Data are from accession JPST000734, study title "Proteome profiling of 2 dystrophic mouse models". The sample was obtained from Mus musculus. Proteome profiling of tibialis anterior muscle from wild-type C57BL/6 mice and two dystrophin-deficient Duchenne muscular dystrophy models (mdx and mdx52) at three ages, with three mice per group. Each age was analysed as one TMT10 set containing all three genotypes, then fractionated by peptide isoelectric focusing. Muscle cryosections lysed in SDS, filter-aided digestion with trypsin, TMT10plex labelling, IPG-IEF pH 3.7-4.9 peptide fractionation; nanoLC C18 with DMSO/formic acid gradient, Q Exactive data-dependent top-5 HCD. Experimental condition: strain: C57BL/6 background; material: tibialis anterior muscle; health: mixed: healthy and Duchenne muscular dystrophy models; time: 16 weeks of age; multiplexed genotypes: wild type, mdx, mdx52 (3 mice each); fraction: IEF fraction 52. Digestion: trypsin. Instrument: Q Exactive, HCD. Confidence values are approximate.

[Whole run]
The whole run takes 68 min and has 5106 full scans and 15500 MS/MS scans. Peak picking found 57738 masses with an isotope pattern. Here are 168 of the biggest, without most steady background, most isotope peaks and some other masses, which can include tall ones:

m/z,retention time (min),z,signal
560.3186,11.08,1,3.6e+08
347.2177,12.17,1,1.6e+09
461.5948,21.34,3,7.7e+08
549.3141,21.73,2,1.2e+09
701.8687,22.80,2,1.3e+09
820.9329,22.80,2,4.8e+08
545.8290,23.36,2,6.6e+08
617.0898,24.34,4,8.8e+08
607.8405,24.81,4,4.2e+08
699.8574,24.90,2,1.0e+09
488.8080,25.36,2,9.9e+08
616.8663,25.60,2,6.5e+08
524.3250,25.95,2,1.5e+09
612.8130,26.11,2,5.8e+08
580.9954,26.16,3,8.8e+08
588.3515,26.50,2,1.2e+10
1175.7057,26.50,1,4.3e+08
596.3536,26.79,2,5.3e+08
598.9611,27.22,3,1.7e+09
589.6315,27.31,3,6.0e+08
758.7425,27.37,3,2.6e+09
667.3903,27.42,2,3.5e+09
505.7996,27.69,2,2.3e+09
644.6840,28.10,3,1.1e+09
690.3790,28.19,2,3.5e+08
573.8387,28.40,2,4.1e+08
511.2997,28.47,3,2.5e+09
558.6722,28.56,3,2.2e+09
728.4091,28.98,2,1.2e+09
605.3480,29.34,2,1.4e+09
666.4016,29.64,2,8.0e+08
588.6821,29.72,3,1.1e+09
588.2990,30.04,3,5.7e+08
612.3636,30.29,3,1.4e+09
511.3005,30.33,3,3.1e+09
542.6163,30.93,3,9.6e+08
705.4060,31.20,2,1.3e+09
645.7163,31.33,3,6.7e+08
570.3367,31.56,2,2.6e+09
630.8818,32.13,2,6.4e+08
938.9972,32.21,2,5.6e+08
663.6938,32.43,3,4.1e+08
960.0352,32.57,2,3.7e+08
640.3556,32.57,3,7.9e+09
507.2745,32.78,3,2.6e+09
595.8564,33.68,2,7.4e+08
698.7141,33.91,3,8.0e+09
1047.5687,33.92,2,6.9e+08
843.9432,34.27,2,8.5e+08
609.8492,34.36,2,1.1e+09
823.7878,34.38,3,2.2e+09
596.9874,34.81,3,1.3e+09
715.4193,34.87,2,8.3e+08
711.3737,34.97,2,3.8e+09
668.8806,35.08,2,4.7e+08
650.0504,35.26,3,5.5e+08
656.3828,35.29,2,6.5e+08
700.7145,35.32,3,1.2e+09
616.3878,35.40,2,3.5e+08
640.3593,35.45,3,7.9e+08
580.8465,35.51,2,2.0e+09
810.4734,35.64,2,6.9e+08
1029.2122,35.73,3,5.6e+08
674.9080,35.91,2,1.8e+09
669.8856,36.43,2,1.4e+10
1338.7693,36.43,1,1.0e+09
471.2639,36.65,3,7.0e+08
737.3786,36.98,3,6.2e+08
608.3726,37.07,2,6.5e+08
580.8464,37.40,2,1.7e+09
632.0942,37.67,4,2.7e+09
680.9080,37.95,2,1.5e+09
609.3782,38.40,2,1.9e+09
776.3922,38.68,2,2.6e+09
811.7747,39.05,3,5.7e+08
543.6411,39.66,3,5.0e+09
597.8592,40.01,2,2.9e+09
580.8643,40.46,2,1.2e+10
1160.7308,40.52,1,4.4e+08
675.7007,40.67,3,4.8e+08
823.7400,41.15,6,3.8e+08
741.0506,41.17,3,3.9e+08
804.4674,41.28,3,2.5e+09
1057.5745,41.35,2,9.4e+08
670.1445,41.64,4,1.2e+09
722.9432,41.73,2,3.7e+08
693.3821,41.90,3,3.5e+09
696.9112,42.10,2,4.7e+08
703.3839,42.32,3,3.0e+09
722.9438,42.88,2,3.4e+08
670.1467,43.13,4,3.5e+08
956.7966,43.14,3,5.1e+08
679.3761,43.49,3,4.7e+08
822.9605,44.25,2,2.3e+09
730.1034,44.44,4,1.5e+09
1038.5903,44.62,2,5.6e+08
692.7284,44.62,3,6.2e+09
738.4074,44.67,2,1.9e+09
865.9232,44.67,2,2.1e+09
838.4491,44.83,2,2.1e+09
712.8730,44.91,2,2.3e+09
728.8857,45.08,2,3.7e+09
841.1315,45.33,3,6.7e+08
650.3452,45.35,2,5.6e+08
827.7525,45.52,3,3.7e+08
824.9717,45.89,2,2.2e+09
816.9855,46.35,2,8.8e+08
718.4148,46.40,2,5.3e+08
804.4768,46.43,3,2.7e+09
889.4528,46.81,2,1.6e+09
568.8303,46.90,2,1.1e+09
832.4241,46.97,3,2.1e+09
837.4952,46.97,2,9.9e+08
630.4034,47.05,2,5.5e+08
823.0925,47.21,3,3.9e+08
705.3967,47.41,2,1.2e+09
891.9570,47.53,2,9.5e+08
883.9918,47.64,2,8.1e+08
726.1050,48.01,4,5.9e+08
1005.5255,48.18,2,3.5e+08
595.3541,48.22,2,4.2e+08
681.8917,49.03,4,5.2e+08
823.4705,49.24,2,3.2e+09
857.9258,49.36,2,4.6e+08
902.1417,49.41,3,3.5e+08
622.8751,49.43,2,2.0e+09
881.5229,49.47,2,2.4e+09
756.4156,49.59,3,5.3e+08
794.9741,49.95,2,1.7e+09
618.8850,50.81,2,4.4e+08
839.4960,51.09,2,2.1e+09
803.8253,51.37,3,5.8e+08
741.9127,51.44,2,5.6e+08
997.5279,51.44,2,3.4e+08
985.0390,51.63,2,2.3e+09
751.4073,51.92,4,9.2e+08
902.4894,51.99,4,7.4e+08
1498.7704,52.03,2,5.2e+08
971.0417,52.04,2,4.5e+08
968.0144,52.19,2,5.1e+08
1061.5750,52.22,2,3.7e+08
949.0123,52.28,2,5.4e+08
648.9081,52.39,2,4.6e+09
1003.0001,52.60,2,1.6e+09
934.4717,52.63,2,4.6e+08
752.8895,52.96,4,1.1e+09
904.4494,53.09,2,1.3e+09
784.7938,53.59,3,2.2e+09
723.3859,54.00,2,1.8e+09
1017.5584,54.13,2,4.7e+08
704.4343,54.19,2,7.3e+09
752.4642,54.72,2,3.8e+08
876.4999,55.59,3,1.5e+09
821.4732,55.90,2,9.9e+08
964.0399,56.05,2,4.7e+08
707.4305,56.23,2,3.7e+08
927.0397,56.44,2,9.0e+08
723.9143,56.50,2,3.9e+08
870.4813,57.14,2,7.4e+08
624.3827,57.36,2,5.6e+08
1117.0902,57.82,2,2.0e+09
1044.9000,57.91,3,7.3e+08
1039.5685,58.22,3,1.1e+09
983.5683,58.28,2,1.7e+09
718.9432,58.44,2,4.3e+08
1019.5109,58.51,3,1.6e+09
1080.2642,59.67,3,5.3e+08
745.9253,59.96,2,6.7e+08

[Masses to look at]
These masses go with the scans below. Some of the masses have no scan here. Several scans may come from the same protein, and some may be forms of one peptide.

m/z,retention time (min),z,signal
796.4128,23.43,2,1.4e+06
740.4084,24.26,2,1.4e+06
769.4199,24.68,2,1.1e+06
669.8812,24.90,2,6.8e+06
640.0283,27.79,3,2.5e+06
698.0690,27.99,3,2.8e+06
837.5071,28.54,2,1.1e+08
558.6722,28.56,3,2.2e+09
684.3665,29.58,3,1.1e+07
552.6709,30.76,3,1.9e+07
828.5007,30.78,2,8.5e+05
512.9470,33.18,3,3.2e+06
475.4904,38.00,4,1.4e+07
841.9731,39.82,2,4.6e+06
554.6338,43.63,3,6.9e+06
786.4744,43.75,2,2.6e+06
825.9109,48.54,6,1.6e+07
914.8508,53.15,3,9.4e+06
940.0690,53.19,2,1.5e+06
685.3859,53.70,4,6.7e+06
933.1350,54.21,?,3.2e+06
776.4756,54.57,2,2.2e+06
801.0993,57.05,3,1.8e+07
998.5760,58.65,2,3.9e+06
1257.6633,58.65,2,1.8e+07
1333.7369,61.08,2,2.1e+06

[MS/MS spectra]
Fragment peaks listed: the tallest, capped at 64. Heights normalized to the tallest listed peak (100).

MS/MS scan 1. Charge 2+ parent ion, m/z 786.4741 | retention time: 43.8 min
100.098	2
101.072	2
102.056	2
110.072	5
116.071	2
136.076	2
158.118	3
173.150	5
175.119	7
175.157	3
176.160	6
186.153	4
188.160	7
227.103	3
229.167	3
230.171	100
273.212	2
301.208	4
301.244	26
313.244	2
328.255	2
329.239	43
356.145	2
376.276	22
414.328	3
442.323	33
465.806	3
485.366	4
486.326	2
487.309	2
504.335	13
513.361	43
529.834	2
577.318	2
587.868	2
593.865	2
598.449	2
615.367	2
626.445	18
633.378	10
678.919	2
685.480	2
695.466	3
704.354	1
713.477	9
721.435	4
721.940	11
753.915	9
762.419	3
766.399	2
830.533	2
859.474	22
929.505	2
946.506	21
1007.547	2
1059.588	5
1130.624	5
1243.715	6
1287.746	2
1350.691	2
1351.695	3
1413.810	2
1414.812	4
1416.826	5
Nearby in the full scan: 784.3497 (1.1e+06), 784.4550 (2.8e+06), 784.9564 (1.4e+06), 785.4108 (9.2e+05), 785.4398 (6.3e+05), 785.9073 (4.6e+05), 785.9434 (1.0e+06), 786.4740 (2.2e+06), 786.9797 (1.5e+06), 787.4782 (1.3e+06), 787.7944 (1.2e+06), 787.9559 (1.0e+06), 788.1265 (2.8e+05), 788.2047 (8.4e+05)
Candidate sequences:
* [+229.1629]-VLAISPEEQK[+229.1629] (99%)
Peak annotations:
| m/z | ion |
|---|---|
| 376.276 | y1 |
| 504.335 | y2 |
| 633.378 | y3 |
| 762.419 | y4 |
| 859.474 | y5 |
| 946.506 | y6 |
| 1059.588 | y7 |
| 1130.624 | y8 |
| 1243.715 | y9 |
| 329.239 | b1 |
| 442.323 | b2 |
| 513.361 | b3 |
| 626.445 | b4 |
| 713.477 | b5 |
| 486.326 | y2-H2O |
| 487.309 | y2-NH3 |
| 615.367 | y3-H2O |
| 695.466 | b5-H2O |
| 301.244 | a1 |
| 414.328 | a2 |
| 485.366 | a3 |
| 598.449 | a4 |
| 685.480 | a5 |
| 227.103 | internal-PE |
| 356.145 | internal-PEE |
| 101.072 | immonium Q |
| 102.056 | immonium E |
| 230.171 | whole tag |

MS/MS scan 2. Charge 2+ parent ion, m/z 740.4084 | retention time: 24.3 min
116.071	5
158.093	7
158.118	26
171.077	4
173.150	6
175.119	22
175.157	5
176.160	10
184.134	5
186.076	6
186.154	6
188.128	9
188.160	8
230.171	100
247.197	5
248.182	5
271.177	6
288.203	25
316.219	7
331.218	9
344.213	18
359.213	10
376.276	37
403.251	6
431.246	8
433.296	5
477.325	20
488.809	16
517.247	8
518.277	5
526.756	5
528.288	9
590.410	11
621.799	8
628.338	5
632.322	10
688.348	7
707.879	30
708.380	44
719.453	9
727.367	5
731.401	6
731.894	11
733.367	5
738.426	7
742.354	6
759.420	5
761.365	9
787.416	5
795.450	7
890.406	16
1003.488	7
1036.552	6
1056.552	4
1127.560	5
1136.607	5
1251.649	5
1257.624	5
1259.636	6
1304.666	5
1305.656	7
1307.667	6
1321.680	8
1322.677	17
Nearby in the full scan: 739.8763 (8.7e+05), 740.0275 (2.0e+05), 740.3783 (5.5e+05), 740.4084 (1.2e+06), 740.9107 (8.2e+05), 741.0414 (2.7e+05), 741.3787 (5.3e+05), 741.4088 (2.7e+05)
Candidate sequences:
* [+229.1629]-NSSNEELTK[+229.1629] (99%)
Peak annotations:
| m/z | ion |
|---|---|
| 376.276 | y1 |
| 477.325 | y2 |
| 590.410 | y3 |
| 719.453 | y4 |
| 1136.607 | y8 |
| 344.213 | b1 |
| 431.246 | b2 |
| 518.277 | b3 |
| 632.322 | b4 |
| 761.365 | b5 |
| 890.406 | b6 |
| 1003.488 | b7 |
| 316.219 | a1 |
| 403.251 | a2 |
| 733.367 | a5 |
| 731.401 | precursor-H2O++ |
| 731.894 | precursor-NH3++ |
| 230.171 | whole tag |

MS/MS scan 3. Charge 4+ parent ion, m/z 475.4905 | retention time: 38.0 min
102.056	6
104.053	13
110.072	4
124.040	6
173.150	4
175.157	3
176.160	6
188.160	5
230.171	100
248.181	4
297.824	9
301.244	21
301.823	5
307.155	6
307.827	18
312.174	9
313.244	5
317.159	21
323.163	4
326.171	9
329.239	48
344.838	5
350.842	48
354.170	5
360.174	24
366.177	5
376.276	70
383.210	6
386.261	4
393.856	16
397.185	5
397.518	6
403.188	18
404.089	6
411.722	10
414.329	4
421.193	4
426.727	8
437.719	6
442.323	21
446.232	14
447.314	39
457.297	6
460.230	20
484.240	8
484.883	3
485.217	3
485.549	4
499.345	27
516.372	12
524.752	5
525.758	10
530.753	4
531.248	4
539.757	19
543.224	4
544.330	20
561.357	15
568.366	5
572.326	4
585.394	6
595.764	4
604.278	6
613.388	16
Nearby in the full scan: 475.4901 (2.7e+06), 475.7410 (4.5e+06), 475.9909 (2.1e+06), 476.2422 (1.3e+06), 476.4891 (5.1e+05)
Candidate sequences:
* [+229.1629]-VLGNPSNEEMNAK[+229.1629] plus a calcium ion in place of two protons (+37.947 Da), site not determined (90%)
Peak annotations:
| m/z | ion |
|---|---|
| 376.276 | y1 |
| 447.314 | y2 |
| 561.357 | y3 |
| 329.239 | b1 |
| 442.323 | b2 |
| 499.345 | b3 |
| 613.388 | b4 |
| 544.330 | y3-NH3 |
| 421.193 | y5-H2O++ |
| 543.224 | y7-NH3++ |
| 301.244 | a1 |
| 414.329 | a2 |
| 585.394 | a4 |
| 102.056 | immonium E |
| 104.053 | immonium M |
| 230.171 | whole tag |

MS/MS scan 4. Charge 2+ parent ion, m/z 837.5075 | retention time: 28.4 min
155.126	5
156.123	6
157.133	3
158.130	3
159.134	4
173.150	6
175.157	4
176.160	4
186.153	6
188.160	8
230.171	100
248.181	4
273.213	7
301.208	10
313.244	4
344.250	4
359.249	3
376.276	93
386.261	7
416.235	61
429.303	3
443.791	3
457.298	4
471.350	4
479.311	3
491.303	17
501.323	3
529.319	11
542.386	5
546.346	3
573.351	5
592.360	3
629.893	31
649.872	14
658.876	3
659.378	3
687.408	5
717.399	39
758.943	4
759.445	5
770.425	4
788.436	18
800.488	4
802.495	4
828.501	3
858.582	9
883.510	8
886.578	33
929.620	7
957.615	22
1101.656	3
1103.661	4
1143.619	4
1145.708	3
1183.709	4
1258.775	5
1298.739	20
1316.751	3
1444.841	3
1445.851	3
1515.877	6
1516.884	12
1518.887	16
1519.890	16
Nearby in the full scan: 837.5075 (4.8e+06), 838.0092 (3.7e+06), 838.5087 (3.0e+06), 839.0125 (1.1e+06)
Candidate sequences:
* [+229.1629]-ADIK[+229.1629]APEDK[+229.1629] (99%)
Peak annotations:
| m/z | ion |
|---|---|
| 376.276 | y1 |
| 491.303 | y2 |
| 717.399 | y4 |
| 788.436 | y5 |
| 573.351 | y6++ |
| 1258.775 | y7 |
| 629.893 | y7++ |
| 687.408 | y8++ |
| 301.208 | b1 |
| 416.235 | b2 |
| 529.319 | b3 |
| 886.578 | b4 |
| 443.791 | b4++ |
| 957.615 | b5 |
| 479.311 | b5++ |
| 1183.709 | b7 |
| 592.360 | b7++ |
| 1298.739 | b8 |
| 649.872 | b8++ |
| 359.249 | y1-NH3 |
| 770.425 | y5-H2O |
| 273.213 | a1 |
| 501.323 | a3 |
| 858.582 | a4 |
| 929.620 | a5 |
| 828.501 | precursor-H2O++ |
| 429.303 | internal-K[+229.1629]A |
| 471.350 | internal-IK[+229.1629] |
| 542.386 | internal-IK[+229.1629]A |
| 230.171 | whole tag |

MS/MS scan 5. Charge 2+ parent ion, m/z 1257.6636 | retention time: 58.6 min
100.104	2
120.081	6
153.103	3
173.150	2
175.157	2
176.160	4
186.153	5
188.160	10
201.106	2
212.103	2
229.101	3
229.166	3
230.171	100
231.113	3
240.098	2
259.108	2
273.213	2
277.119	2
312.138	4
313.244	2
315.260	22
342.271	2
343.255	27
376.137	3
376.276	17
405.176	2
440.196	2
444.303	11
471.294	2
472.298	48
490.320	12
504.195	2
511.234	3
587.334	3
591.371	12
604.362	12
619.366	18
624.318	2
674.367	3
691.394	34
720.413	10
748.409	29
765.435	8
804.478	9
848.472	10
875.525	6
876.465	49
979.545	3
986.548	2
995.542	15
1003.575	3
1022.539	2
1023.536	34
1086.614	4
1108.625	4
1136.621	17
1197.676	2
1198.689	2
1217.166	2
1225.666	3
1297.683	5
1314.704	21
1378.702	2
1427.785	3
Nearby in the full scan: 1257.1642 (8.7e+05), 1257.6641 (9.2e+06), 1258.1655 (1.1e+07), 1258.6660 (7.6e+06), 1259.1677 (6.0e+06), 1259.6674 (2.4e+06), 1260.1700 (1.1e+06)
Candidate sequences:
* [+229.1629]-IEFEQFLPM[+15.9949]MQAISNNK[+229.1629] (65%)
* [+229.1629]-IEFEQFLPMM[+15.9949]QAISNNK[+229.1629] (35%)
These differ only in where the modification sits.
Peak annotations, assuming the first:
| m/z | ion |
|---|---|
| 376.276 | y1 |
| 490.320 | y2 |
| 604.362 | y3 |
| 691.394 | y4 |
| 804.478 | y5 |
| 1003.575 | y7 |
| 1378.702 | y10 |
| 343.255 | b1 |
| 472.298 | b2 |
| 619.366 | b3 |
| 748.409 | b4 |
| 876.465 | b5 |
| 1023.536 | b6 |
| 1136.621 | b7 |
| 587.334 | y3-NH3 |
| 674.367 | y4-NH3 |
| 986.548 | y7-NH3 |
| 1314.704 | y10-CH4SO |
| 1427.785 | y11-CH4SO |
| 315.260 | a1 |
| 444.303 | a2 |
| 591.371 | a3 |
| 720.413 | a4 |
| 848.472 | a5 |
| 995.542 | a6 |
| 1108.625 | a7 |
| 1225.666 | precursor-CH4SO++ |
| 259.108 | internal-EF-H2O |
| 277.119 | internal-EF |
| 376.137 | internal-PM[+15.9949]M |
| 405.176 | internal-FEQ |
| 504.195 | internal-PM[+15.9949]MQ |
| 120.081 | immonium F |
| 230.171 | whole tag |

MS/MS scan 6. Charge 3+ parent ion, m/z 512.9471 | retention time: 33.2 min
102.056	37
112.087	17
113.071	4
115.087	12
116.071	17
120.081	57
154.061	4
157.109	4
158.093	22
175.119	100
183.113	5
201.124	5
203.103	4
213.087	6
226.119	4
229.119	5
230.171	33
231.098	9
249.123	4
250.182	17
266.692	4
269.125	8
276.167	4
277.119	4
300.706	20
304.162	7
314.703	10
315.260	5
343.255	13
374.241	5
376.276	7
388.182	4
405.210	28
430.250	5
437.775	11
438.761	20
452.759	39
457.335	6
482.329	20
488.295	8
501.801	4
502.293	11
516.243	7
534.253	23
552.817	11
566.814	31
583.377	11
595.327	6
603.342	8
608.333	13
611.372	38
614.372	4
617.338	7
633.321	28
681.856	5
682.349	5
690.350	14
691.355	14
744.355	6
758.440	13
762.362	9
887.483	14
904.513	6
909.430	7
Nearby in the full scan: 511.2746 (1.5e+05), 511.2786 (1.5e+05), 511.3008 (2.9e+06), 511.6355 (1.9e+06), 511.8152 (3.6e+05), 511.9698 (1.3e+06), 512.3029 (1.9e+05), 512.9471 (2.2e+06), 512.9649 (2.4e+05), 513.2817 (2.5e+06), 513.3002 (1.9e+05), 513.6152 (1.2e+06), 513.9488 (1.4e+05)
Candidate sequences:
* [+229.1629]-IREFEVETER (99%)
Peak annotations:
| m/z | ion |
|---|---|
| 175.119 | y1 |
| 304.162 | y2 |
| 405.210 | y3 |
| 534.253 | y4 |
| 633.321 | y5 |
| 762.362 | y6 |
| 909.430 | y7 |
| 343.255 | b1 |
| 250.182 | b2++ |
| 314.703 | b3++ |
| 904.513 | b5 |
| 452.759 | b5++ |
| 502.293 | b6++ |
| 566.814 | b7++ |
| 617.338 | b8++ |
| 681.856 | b9++ |
| 157.109 | y1-H2O |
| 158.093 | y1-NH3 |
| 388.182 | y3-NH3 |
| 516.243 | y4-H2O |
| 744.355 | y6-H2O |
| 482.329 | b2-NH3 |
| 611.372 | b3-NH3 |
| 758.440 | b4-NH3 |
| 887.483 | b5-NH3 |
| 608.333 | b8-H2O++ |
| 315.260 | a1 |
| 201.124 | internal-EV-CO |
| 203.103 | internal-ET-CO |
| 213.087 | internal-ET-H2O |
| 229.119 | internal-EV |
| 231.098 | internal-ET |
| 249.123 | internal-EF-CO |
| 277.119 | internal-EF |
| 102.056 | immonium E |
| 112.087 | immonium R-NH3 |
| 120.081 | immonium F |
| 230.171 | whole tag |

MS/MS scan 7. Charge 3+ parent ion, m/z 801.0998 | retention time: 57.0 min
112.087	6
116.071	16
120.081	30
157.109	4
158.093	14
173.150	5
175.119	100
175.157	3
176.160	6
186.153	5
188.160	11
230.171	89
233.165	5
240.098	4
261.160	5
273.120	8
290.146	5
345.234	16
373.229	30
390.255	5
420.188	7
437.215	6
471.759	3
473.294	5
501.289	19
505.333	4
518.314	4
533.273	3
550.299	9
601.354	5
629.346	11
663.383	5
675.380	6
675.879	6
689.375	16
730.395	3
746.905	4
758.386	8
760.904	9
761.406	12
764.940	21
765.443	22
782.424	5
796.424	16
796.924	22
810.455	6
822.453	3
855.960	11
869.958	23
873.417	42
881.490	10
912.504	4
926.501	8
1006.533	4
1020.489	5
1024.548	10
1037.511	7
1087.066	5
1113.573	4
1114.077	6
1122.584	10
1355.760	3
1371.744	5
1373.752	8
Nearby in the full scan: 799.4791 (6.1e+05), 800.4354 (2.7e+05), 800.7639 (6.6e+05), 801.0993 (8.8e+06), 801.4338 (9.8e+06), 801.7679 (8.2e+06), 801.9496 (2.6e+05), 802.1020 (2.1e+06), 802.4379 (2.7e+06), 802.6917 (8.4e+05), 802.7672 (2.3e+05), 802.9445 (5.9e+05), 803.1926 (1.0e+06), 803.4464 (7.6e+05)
Candidate sequences:
* [+229.1629]-E[+14.0157]QQEDFK[+229.1629]E[+14.0157]AFLLFDR (90%)
Peak annotations:
| m/z | ion |
|---|---|
| 175.119 | y1 |
| 290.146 | y2 |
| 437.215 | y3 |
| 550.299 | y4 |
| 663.383 | y5 |
| 810.455 | y6 |
| 881.490 | y7 |
| 1024.548 | y8 |
| 764.940 | y10++ |
| 822.453 | y11++ |
| 373.229 | b1 |
| 501.289 | b2 |
| 629.346 | b3 |
| 758.386 | b4 |
| 873.417 | b5 |
| 1020.489 | b6 |
| 689.375 | b7++ |
| 760.904 | b8++ |
| 796.424 | b9++ |
| 869.958 | b10++ |
| 926.501 | b11++ |
| 157.109 | y1-H2O |
| 158.093 | y1-NH3 |
| 273.120 | y2-NH3 |
| 420.188 | y3-NH3 |
| 533.273 | y4-NH3 |
| 1006.533 | y8-H2O |
| 345.234 | a1 |
| 473.294 | a2 |
| 601.354 | a3 |
| 730.395 | a4 |
| 233.165 | internal-FL-CO |
| 261.160 | internal-FL |
| 505.333 | internal-FK[+229.1629] |
| 112.087 | immonium R-NH3 |
| 120.081 | immonium F |
| 230.171 | whole tag |
| 761.406 | b8++ isotope |
| 765.443 | y10++ isotope |
| 796.924 | b9++ isotope |

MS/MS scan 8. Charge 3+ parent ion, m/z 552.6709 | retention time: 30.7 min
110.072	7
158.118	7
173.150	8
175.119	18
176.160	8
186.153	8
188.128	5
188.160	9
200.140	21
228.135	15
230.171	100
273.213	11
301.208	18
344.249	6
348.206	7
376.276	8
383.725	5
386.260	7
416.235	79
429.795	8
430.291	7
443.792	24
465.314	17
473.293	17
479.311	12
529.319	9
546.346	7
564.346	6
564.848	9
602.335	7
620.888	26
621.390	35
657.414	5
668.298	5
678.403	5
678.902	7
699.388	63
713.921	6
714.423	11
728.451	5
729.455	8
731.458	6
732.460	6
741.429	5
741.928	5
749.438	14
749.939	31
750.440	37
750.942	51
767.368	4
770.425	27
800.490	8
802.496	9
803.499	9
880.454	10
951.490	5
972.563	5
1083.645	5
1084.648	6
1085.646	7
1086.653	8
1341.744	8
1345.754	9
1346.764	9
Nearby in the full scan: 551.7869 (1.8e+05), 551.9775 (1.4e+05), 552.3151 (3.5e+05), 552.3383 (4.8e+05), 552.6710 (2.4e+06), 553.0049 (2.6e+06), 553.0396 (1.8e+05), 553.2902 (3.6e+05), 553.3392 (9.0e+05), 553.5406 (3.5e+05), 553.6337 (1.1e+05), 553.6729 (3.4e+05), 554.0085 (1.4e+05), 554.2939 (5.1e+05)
Compared with scan 4, the neutral mass is about 18.01 Da lighter. Recurring here: scan 4's b1, b2, b3, b4++, b5++ and y1. Moved by the same mass, divided by the ion's charge: that scan's y2 to 473.293, y4 to 699.388, y5 to 770.425, y6++ to 564.346, y7++ to 620.888.
Candidate sequences:
* [+229.1629]-ADIK[+229.1629]APED[-18.0106]K[+229.1629] (90%)
Peak annotations:
| m/z | ion |
|---|---|
| 376.276 | y1 |
| 473.293 | y2 |
| 602.335 | y3 |
| 699.388 | y4 |
| 770.425 | y5 |
| 564.346 | y6++ |
| 620.888 | y7++ |
| 678.403 | y8++ |
| 301.208 | b1 |
| 416.235 | b2 |
| 529.319 | b3 |
| 443.792 | b4++ |
| 479.311 | b5++ |
| 273.213 | a1 |
| 657.414 | internal-DIK[+229.1629]A |
| 230.171 | whole tag |
| 621.390 | y7++ isotope |
| 678.902 | y8++ isotope |

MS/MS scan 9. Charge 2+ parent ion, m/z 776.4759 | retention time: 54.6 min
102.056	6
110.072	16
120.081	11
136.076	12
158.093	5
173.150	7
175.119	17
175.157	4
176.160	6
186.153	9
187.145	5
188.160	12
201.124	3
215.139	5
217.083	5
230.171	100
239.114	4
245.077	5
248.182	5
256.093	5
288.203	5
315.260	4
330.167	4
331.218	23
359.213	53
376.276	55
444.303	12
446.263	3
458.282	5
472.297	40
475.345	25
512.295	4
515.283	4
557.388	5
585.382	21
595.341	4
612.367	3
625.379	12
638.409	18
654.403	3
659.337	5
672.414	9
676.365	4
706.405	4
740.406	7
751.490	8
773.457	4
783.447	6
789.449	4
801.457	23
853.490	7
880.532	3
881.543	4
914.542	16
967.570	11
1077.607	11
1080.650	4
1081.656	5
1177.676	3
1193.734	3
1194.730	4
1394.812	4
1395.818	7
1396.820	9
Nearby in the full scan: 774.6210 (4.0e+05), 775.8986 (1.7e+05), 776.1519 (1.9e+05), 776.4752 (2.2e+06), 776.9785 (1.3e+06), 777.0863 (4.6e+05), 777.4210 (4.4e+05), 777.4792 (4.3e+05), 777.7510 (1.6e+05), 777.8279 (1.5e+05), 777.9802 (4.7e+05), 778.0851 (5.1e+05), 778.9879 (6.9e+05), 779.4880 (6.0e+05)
Candidate sequences:
* [+229.1629]-ELLSELYVK[+229.1629] (99%)
Peak annotations:
| m/z | ion |
|---|---|
| 376.276 | y1 |
| 475.345 | y2 |
| 638.409 | y3 |
| 751.490 | y4 |
| 880.532 | y5 |
| 967.570 | y6 |
| 1080.650 | y7 |
| 1193.734 | y8 |
| 359.213 | b1 |
| 472.297 | b2 |
| 585.382 | b3 |
| 672.414 | b4 |
| 801.457 | b5 |
| 914.542 | b6 |
| 1077.607 | b7 |
| 654.403 | b4-H2O |
| 783.447 | b5-H2O |
| 331.218 | a1 |
| 444.303 | a2 |
| 557.388 | a3 |
| 773.457 | a5 |
| 201.124 | internal-LS |
| 217.083 | internal-SE |
| 330.167 | internal-LSE |
| 102.056 | immonium E |
| 136.076 | immonium Y |
| 230.171 | whole tag |
| 881.543 | y5 isotope |
| 1081.656 | y7 isotope |
| 1194.730 | y8 isotope |

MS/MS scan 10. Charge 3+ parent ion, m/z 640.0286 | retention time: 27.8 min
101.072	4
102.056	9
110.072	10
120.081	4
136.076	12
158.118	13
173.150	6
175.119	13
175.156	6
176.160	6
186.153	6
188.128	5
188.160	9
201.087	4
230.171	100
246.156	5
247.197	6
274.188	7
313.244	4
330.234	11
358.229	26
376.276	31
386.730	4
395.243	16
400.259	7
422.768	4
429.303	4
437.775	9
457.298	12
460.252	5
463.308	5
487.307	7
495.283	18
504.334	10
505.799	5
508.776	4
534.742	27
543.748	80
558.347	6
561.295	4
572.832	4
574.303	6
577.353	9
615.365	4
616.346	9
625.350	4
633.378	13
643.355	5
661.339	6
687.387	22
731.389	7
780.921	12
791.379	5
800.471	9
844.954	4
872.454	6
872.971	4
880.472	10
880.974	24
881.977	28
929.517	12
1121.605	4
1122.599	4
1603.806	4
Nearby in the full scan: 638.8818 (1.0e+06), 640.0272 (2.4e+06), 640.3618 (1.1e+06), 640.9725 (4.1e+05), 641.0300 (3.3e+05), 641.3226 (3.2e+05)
Candidate sequences:
* [+229.1629]-QVTELEAEREQK[+229.1629] (99%)
Peak annotations:
| m/z | ion |
|---|---|
| 376.276 | y1 |
| 504.334 | y2 |
| 633.378 | y3 |
| 395.243 | y4++ |
| 495.283 | y6++ |
| 616.346 | y8++ |
| 731.389 | y10++ |
| 780.921 | y11++ |
| 358.229 | b1 |
| 457.298 | b2 |
| 558.347 | b3 |
| 687.387 | b4 |
| 800.471 | b5 |
| 929.517 | b6 |
| 643.355 | b9++ |
| 487.307 | y2-NH3 |
| 615.365 | y3-H2O |
| 386.730 | y4-NH3++ |
| 330.234 | a1 |
| 429.303 | a2 |
| 101.072 | immonium Q |
| 102.056 | immonium E |
| 230.171 | whole tag |

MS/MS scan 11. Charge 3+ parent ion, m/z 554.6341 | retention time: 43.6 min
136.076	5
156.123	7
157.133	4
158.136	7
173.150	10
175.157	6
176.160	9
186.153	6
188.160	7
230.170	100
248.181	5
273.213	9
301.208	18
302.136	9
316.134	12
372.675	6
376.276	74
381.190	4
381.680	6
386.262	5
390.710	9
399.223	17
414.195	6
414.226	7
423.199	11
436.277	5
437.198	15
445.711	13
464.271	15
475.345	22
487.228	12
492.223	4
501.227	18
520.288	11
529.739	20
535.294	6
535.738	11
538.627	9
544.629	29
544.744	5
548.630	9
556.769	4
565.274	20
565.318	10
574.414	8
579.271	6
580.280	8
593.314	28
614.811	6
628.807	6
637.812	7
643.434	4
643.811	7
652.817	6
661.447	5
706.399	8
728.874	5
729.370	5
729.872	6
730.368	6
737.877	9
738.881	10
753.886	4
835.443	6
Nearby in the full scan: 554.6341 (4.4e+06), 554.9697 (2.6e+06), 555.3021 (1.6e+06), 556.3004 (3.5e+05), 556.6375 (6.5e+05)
Candidate sequences: not identified

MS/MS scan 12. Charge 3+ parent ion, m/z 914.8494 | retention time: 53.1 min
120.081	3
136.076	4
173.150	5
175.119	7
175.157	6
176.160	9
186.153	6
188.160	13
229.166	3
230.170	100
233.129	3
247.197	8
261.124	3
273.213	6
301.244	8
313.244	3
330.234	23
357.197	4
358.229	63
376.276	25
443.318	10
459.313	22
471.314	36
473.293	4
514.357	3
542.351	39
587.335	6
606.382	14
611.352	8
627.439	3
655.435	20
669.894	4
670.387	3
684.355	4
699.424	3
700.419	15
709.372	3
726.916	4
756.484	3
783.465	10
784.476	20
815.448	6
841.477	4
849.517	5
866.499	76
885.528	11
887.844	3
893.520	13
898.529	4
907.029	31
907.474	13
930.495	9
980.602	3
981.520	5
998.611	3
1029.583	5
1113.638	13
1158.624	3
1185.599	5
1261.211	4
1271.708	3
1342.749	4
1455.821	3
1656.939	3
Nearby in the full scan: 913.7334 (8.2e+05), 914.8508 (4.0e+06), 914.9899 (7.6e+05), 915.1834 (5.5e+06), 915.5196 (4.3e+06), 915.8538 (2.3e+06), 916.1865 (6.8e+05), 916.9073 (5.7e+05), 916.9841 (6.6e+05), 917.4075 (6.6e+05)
Candidate sequences:
* [+229.1629]-QLALETIDINK[+229.1629]DPYFM[+15.9949]K[+229.1629] (99%)
Peak annotations:
| m/z | ion |
|---|---|
| 376.276 | y1 |
| 670.387 | y3 |
| 930.495 | y5 |
| 358.229 | b1 |
| 471.314 | b2 |
| 542.351 | b3 |
| 655.435 | b4 |
| 784.476 | b5 |
| 885.528 | b6 |
| 998.611 | b7 |
| 1113.638 | b8 |
| 849.517 | b11++ |
| 907.029 | b12++ |
| 459.313 | y2-CH4SO |
| 606.382 | y3-CH4SO |
| 866.499 | y5-CH4SO |
| 981.520 | y6-CH4SO |
| 980.602 | b7-H2O |
| 330.234 | a1 |
| 443.318 | a2 |
| 514.357 | a3 |
| 627.439 | a4 |
| 756.484 | a5 |
| 893.520 | precursor-CH4SO+++ |
| 233.129 | internal-PY-CO |
| 261.124 | internal-PY |
| 473.293 | internal-K[+229.1629]D |
| 587.335 | internal-NK[+229.1629]D |
| 700.419 | internal-DINK[+229.1629] |
| 120.081 | immonium F |
| 136.076 | immonium Y |
| 230.170 | whole tag |

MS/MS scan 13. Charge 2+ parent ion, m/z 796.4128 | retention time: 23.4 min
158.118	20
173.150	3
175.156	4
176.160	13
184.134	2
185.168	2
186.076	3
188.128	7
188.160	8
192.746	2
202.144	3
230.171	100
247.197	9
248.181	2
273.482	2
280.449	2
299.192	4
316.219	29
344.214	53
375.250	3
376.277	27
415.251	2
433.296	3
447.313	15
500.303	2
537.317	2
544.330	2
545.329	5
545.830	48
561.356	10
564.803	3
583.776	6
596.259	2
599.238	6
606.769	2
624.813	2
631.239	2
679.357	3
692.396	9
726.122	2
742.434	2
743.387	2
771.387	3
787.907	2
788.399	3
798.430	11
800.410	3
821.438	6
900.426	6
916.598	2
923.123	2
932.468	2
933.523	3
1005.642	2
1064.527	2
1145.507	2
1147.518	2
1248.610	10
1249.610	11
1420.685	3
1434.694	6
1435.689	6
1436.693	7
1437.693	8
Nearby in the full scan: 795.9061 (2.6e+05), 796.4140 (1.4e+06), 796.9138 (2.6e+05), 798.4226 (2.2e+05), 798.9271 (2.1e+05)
Compared with scan 3, the neutral mass is about 307.12 Da lighter. The peaks in common include that scan's y1, y2 and y3.
Candidate sequences:
* [+229.1629]-NPSNEEMNAK[+229.1629] (99%)
Peak annotations:
| m/z | ion |
|---|---|
| 376.277 | y1 |
| 447.313 | y2 |
| 561.356 | y3 |
| 692.396 | y4 |
| 821.438 | y5 |
| 1064.527 | y7 |
| 1248.610 | y9 |
| 624.813 | y9++ |
| 344.214 | b1 |
| 771.387 | b5 |
| 900.426 | b6 |
| 1145.507 | b8 |
| 544.330 | y3-NH3 |
| 932.468 | y6-H2O |
| 316.219 | a1 |
| 500.303 | a3 |
| 743.387 | a5 |
| 787.907 | precursor-NH3++ |
| 230.171 | whole tag |
| 1249.610 | y9 isotope |

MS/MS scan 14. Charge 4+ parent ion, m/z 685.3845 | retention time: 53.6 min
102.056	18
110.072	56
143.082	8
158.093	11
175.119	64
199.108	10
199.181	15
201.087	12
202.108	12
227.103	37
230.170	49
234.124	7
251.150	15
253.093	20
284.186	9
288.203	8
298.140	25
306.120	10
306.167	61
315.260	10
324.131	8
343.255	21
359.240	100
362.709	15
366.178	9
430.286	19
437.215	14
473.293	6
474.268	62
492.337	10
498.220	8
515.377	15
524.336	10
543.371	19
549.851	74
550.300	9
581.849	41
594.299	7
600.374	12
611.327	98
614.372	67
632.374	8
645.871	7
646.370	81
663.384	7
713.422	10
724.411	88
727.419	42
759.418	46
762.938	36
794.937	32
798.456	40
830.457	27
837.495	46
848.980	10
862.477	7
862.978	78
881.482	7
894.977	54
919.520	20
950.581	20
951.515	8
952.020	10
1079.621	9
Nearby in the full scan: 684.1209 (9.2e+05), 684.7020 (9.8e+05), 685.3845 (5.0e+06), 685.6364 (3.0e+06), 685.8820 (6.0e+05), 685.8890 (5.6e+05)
Candidate sequences:
* [+229.1629]-LSIM[+15.9949]K[+229.1629]DEPEAAELILHDALR (99%)
Peak annotations:
| m/z | ion |
|---|---|
| 175.119 | y1 |
| 288.203 | y2 |
| 359.240 | y3 |
| 474.268 | y4 |
| 611.327 | y5 |
| 306.167 | y5++ |
| 724.411 | y6 |
| 362.709 | y6++ |
| 837.495 | y7 |
| 950.581 | y8 |
| 1079.621 | y9 |
| 343.255 | b1 |
| 430.286 | b2 |
| 543.371 | b3 |
| 524.336 | b5++ |
| 581.849 | b6++ |
| 646.370 | b7++ |
| 759.418 | b9++ |
| 794.937 | b10++ |
| 830.457 | b11++ |
| 894.977 | b12++ |
| 951.515 | b13++ |
| 158.093 | y1-NH3 |
| 594.299 | y5-NH3 |
| 315.260 | a1 |
| 515.377 | a3 |
| 143.082 | internal-AA |
| 199.108 | internal-EP-CO |
| 201.087 | internal-EA |
| 227.103 | internal-EP |
| 251.150 | internal-LH |
| 253.093 | internal-HD |
| 298.140 | internal-PEA |
| 324.131 | internal-HDA |
| 366.178 | internal-LHD |
| 437.215 | internal-LHDA |
| 473.293 | internal-K[+229.1629]D |
| 498.220 | internal-PEAAE |
| 102.056 | immonium E |
| 110.072 | immonium H |
| 230.170 | whole tag |
| 952.020 | b13++ isotope |

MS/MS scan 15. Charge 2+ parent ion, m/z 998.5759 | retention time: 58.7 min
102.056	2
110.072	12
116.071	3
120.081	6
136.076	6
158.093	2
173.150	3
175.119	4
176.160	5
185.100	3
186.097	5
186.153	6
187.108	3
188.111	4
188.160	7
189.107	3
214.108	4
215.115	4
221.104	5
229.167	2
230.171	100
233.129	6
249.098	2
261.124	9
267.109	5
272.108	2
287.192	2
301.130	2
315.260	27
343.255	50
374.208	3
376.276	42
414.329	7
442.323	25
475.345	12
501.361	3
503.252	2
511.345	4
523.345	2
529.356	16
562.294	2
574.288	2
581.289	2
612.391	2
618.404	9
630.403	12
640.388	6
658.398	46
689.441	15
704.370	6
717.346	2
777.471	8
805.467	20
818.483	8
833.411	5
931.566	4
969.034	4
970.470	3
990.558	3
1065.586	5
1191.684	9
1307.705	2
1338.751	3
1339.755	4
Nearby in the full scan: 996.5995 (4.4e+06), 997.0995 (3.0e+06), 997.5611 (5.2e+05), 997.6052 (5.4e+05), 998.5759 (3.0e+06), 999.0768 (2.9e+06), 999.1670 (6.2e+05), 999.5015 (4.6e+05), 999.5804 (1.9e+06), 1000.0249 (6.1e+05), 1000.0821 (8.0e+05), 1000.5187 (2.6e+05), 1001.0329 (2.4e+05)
Candidate sequences:
* [+229.1629]-LVSEFPYIEAE[+14.0157]VK[+229.1629] (90%)
Peak annotations:
| m/z | ion |
|---|---|
| 376.276 | y1 |
| 475.345 | y2 |
| 618.404 | y3 |
| 689.441 | y4 |
| 818.483 | y5 |
| 931.566 | y6 |
| 1191.684 | y8 |
| 1338.751 | y9 |
| 343.255 | b1 |
| 442.323 | b2 |
| 529.356 | b3 |
| 658.398 | b4 |
| 805.467 | b5 |
| 1065.586 | b7 |
| 1307.705 | b9 |
| 511.345 | b3-H2O |
| 640.388 | b4-H2O |
| 315.260 | a1 |
| 414.329 | a2 |
| 501.361 | a3 |
| 630.403 | a4 |
| 777.471 | a5 |
| 187.108 | internal-VS |
| 233.129 | internal-PY-CO |
| 261.124 | internal-PY |
| 374.208 | internal-PYI |
| 503.252 | internal-PYIE |
| 574.288 | internal-PYIEA |
| 717.346 | internal-PYIEAE[+14.0157] |
| 102.056 | immonium E |
| 120.081 | immonium F |
| 136.076 | immonium Y |
| 230.171 | whole tag |
| 1339.755 | y9 isotope |

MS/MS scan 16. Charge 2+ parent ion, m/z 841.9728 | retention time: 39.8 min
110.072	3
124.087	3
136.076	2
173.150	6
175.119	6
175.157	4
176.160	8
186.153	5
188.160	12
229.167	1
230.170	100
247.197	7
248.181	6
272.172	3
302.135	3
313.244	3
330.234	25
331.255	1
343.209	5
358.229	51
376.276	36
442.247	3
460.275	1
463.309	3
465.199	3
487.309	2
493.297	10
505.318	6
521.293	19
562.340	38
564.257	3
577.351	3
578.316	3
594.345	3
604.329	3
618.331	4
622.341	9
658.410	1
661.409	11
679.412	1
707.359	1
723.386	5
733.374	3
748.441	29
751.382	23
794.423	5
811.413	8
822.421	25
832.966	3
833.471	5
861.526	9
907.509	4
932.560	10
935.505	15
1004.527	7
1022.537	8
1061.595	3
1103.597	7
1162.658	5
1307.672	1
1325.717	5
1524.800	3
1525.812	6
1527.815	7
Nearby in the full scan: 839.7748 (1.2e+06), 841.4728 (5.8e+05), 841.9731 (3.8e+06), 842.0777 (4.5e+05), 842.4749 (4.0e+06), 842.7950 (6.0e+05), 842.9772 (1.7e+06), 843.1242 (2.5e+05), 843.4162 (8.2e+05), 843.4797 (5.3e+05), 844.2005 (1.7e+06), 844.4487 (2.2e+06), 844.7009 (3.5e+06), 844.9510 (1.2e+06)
Candidate sequences:
* [+229.1629]-QYTEAISVGEK[+229.1629] (99%)
Peak annotations:
| m/z | ion |
|---|---|
| 376.276 | y1 |
| 505.318 | y2 |
| 562.340 | y3 |
| 661.409 | y4 |
| 748.441 | y5 |
| 861.526 | y6 |
| 932.560 | y7 |
| 1162.658 | y9 |
| 1325.717 | y10 |
| 358.229 | b1 |
| 521.293 | b2 |
| 622.341 | b3 |
| 751.382 | b4 |
| 822.421 | b5 |
| 935.505 | b6 |
| 1022.537 | b7 |
| 1307.672 | b10 |
| 487.309 | y2-H2O |
| 604.329 | b3-H2O |
| 733.374 | b4-H2O |
| 1004.527 | b7-H2O |
| 1103.597 | b8-H2O |
| 330.234 | a1 |
| 493.297 | a2 |
| 594.345 | a3 |
| 723.386 | a4 |
| 794.423 | a5 |
| 907.509 | a6 |
| 832.966 | precursor-H2O++ |
| 302.135 | internal-TEA |
| 465.199 | internal-YTEA |
| 136.076 | immonium Y |
| 230.170 | whole tag |
| 833.471 | precursor-H2O++ isotope |

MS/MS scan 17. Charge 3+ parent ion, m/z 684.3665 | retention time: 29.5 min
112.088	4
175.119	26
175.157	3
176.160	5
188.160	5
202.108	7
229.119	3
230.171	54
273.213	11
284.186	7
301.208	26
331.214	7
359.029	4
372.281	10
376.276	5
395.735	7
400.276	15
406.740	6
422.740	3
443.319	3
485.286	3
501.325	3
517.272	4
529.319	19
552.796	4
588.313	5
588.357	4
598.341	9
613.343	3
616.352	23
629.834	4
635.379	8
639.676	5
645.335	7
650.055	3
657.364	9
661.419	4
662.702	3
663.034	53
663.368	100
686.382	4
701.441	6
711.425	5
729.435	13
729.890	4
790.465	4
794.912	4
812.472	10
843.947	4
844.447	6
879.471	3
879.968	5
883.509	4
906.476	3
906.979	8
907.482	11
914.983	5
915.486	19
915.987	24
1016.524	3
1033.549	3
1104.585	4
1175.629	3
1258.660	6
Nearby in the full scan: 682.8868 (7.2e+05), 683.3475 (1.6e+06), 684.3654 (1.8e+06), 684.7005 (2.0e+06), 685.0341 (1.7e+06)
Candidate sequences:
* [+229.1629]-AVESLM[+15.9949]AANEEK[+229.1629]ER (99%)
Peak annotations:
| m/z | ion |
|---|---|
| 175.119 | y1 |
| 661.419 | y3 |
| 331.214 | y3++ |
| 790.465 | y4 |
| 395.735 | y4++ |
| 1033.549 | y6 |
| 1104.585 | y7 |
| 552.796 | y7++ |
| 1175.629 | y8 |
| 588.313 | y8++ |
| 301.208 | b1 |
| 400.276 | b2 |
| 529.319 | b3 |
| 616.352 | b4 |
| 729.435 | b5 |
| 1016.524 | y6-NH3 |
| 1258.660 | y9-CH4SO |
| 598.341 | b4-H2O |
| 711.425 | b5-H2O |
| 812.472 | b6-CH4SO |
| 883.509 | b7-CH4SO |
| 273.213 | a1 |
| 372.281 | a2 |
| 501.325 | a3 |
| 588.357 | a4 |
| 701.441 | a5 |
| 663.034 | precursor-CH4SO+++ |
| 112.088 | immonium R-NH3 |
| 230.171 | whole tag |
| 663.368 | precursor-CH4SO+++ isotope |

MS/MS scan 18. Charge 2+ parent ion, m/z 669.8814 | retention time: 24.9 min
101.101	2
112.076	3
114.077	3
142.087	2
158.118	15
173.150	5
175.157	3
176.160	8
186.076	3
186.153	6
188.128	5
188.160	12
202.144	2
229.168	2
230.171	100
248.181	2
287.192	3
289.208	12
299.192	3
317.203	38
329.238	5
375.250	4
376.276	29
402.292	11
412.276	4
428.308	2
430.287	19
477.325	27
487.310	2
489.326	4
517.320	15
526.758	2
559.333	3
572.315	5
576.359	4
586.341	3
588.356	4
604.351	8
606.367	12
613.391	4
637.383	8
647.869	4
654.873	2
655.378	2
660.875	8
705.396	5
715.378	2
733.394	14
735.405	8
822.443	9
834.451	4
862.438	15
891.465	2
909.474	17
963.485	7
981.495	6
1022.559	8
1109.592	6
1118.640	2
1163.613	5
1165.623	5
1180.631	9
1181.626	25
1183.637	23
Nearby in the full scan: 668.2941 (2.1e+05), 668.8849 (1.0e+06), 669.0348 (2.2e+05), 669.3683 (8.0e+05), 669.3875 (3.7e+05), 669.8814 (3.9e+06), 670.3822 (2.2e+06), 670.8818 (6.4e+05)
Candidate sequences:
* [+229.1629]-SLSSEETK[+229.1629] (99%)
Peak annotations:
| m/z | ion |
|---|---|
| 376.276 | y1 |
| 477.325 | y2 |
| 606.367 | y3 |
| 735.405 | y4 |
| 822.443 | y5 |
| 909.474 | y6 |
| 1022.559 | y7 |
| 317.203 | b1 |
| 430.287 | b2 |
| 517.320 | b3 |
| 604.351 | b4 |
| 733.394 | b5 |
| 862.438 | b6 |
| 963.485 | b7 |
| 588.356 | y3-H2O |
| 891.465 | y6-H2O |
| 412.276 | b2-H2O |
| 586.341 | b4-H2O |
| 715.378 | b5-H2O |
| 289.208 | a1 |
| 402.292 | a2 |
| 489.326 | a3 |
| 576.359 | a4 |
| 705.396 | a5 |
| 660.875 | precursor-H2O++ |
| 230.171 | whole tag |

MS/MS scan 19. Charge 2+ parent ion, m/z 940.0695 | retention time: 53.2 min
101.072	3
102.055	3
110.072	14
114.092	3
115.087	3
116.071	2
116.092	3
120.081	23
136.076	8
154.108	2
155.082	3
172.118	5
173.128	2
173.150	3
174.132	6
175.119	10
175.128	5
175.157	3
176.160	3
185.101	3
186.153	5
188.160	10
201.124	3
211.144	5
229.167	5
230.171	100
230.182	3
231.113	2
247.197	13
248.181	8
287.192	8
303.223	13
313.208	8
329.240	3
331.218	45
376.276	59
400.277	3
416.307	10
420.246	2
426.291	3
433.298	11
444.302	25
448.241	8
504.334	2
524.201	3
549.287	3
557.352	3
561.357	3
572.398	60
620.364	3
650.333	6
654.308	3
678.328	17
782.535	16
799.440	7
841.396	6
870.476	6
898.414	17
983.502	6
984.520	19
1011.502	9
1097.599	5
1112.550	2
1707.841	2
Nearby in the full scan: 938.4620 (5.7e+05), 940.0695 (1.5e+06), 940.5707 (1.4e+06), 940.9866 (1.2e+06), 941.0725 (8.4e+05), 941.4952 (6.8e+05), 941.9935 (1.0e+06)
Candidate sequences:
* [+229.1629]-TIPEEANIPIPVK[+229.1629] (90%)
Peak annotations:
| m/z | ion |
|---|---|
| 376.276 | y1 |
| 572.398 | y3 |
| 782.535 | y5 |
| 331.218 | b1 |
| 444.302 | b2 |
| 799.440 | b5 |
| 870.476 | b6 |
| 984.520 | b7 |
| 1097.599 | b8 |
| 426.291 | b2-H2O |
| 303.223 | a1 |
| 416.307 | a2 |
| 211.144 | internal-IP |
| 654.308 | internal-PEEANI |
| 102.055 | immonium E |
| 230.171 | whole tag |

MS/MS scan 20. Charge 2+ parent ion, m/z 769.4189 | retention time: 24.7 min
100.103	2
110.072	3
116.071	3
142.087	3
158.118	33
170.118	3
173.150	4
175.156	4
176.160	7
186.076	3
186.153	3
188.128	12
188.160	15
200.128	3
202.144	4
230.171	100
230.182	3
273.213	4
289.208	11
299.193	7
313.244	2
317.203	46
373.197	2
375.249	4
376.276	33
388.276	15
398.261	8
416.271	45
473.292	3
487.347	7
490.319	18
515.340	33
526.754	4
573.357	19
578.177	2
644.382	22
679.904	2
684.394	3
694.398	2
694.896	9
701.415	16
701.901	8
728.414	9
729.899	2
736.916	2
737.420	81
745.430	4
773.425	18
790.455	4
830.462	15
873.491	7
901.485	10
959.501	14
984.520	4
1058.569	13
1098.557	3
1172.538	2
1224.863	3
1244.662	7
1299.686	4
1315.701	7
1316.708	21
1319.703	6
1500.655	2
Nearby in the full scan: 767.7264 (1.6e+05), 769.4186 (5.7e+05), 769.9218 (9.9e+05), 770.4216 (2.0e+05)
Candidate sequences:
* [+229.1629]-SVVEEQM[+15.9949]NK[+229.1629] (99%)
Peak annotations:
| m/z | ion |
|---|---|
| 376.276 | y1 |
| 490.319 | y2 |
| 317.203 | b1 |
| 416.271 | b2 |
| 515.340 | b3 |
| 644.382 | b4 |
| 773.425 | b5 |
| 901.485 | b6 |
| 473.292 | y2-NH3 |
| 573.357 | y3-CH4SO |
| 701.415 | y4-CH4SO |
| 830.462 | y5-CH4SO |
| 959.501 | y6-CH4SO |
| 1058.569 | y7-CH4SO |
| 398.261 | b2-H2O |
| 984.520 | b7-CH4SO |
| 1098.557 | b8-CH4SO |
| 289.208 | a1 |
| 388.276 | a2 |
| 487.347 | a3 |
| 745.430 | a5 |
| 873.491 | a6 |
| 737.420 | precursor-CH4SO++ |
| 230.171 | whole tag |

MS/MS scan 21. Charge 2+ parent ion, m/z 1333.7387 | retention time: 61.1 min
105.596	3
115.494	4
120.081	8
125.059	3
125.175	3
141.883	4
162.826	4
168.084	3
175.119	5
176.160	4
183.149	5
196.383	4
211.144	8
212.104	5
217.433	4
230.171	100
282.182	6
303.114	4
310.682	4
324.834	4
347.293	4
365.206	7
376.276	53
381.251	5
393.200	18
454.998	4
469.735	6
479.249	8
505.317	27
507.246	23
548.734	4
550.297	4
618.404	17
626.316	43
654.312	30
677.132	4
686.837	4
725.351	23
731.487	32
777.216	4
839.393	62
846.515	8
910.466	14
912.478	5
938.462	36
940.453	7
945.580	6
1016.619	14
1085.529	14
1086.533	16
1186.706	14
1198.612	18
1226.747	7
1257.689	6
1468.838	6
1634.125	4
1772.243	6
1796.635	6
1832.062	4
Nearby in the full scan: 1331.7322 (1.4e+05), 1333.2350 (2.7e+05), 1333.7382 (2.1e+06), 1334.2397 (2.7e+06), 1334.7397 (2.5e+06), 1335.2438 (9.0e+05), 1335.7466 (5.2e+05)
Candidate sequences:
* [+229.1629]-M[+31.9898]NFANVFIGANPLAVDLLEK[+229.1629] (90%)
Peak annotations:
| m/z | ion |
|---|---|
| 376.276 | y1 |
| 505.317 | y2 |
| 618.404 | y3 |
| 731.487 | y4 |
| 846.515 | y5 |
| 945.580 | y6 |
| 1016.619 | y7 |
| 1226.747 | y9 |
| 393.200 | b1 |
| 507.246 | b2 |
| 654.312 | b3 |
| 725.351 | b4 |
| 839.393 | b5 |
| 938.462 | b6 |
| 1085.529 | b7 |
| 1198.612 | b8 |
| 365.206 | a1 |
| 479.249 | a2 |
| 626.316 | a3 |
| 910.466 | a6 |
| 183.149 | internal-PL-CO |
| 211.144 | internal-PL |
| 212.104 | internal-NP |
| 282.182 | internal-PLA |
| 381.251 | internal-PLAV |
| 120.081 | immonium F |
| 230.171 | whole tag |
| 1086.533 | b7 isotope |

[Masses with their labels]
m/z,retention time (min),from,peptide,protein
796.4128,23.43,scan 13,[+229.1629]-NPSNEEMNAK[+229.1629],Myl1
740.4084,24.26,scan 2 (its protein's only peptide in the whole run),[+229.1629]-NSSNEELTK[+229.1629],Fcho2 (rests on one peptide)
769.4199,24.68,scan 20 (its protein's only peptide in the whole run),[+229.1629]-SVVEEQM[+15.9949]NK[+229.1629],Cul7 (rests on one peptide)
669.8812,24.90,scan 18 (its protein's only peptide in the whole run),[+229.1629]-SLSSEETK[+229.1629],Sra1 (rests on one peptide)
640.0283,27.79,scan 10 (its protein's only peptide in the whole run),[+229.1629]-QVTELEAEREQK[+229.1629],Tnip1 (rests on one peptide)
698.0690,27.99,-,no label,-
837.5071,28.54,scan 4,[+229.1629]-ADIK[+229.1629]APEDK[+229.1629],Atp5f1c
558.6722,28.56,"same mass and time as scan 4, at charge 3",[+229.1629]-ADIK[+229.1629]APEDK[+229.1629],Atp5f1c
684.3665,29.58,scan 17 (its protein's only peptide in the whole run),[+229.1629]-AVESLM[+15.9949]AANEEK[+229.1629]ER,Ppfibp1 (rests on one peptide)
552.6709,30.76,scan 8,[+229.1629]-ADIK[+229.1629]APED[-18.0106]K[+229.1629],Atp5f1c
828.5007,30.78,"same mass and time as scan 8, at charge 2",[+229.1629]-ADIK[+229.1629]APED[-18.0106]K[+229.1629],Atp5f1c
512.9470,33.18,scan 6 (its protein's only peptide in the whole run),[+229.1629]-IREFEVETER,Mcc (rests on one peptide)
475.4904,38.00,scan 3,[+229.1629]-VLGNPSNEEMNAK[+229.1629] + a calcium ion in place of two protons (+37.947 Da) (site open),Myl1
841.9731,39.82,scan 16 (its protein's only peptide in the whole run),[+229.1629]-QYTEAISVGEK[+229.1629],Cnot10 (rests on one peptide)
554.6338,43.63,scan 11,no label,-
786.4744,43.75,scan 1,[+229.1629]-VLAISPEEQK[+229.1629],Myo18a
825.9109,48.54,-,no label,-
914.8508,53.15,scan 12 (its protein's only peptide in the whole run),[+229.1629]-QLALETIDINK[+229.1629]DPYFM[+15.9949]K[+229.1629],Sf3a2 (rests on one peptide)
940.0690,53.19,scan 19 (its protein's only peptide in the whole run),[+229.1629]-TIPEEANIPIPVK[+229.1629],Pam (rests on one peptide)
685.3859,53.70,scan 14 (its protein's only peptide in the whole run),[+229.1629]-LSIM[+15.9949]K[+229.1629]DEPEAAELILHDALR,Ttc19 (rests on one peptide)
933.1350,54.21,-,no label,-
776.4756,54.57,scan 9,[+229.1629]-ELLSELYVK[+229.1629],Phka1
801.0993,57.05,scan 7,[+229.1629]-E[+14.0157]QQEDFK[+229.1629]E[+14.0157]AFLLFDR,Myl1
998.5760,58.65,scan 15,[+229.1629]-LVSEFPYIEAE[+14.0157]VK[+229.1629],Gpd2
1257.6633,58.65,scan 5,[+229.1629]-IEFEQFLPM[+15.9949]MQAISNNK[+229.1629] (site uncertain),Myl1
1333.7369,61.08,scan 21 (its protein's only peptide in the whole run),[+229.1629]-M[+31.9898]NFANVFIGANPLAVDLLEK[+229.1629],Mapk14 (rests on one peptide)

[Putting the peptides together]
- Scans 3, 5, 7 and 13: 4 peptides of Myosin light chain 1/3, skeletal muscle isoform (Myl1, P05977). These scans cover residues 44-58, 88-100 and 102-118 of its 188 residues.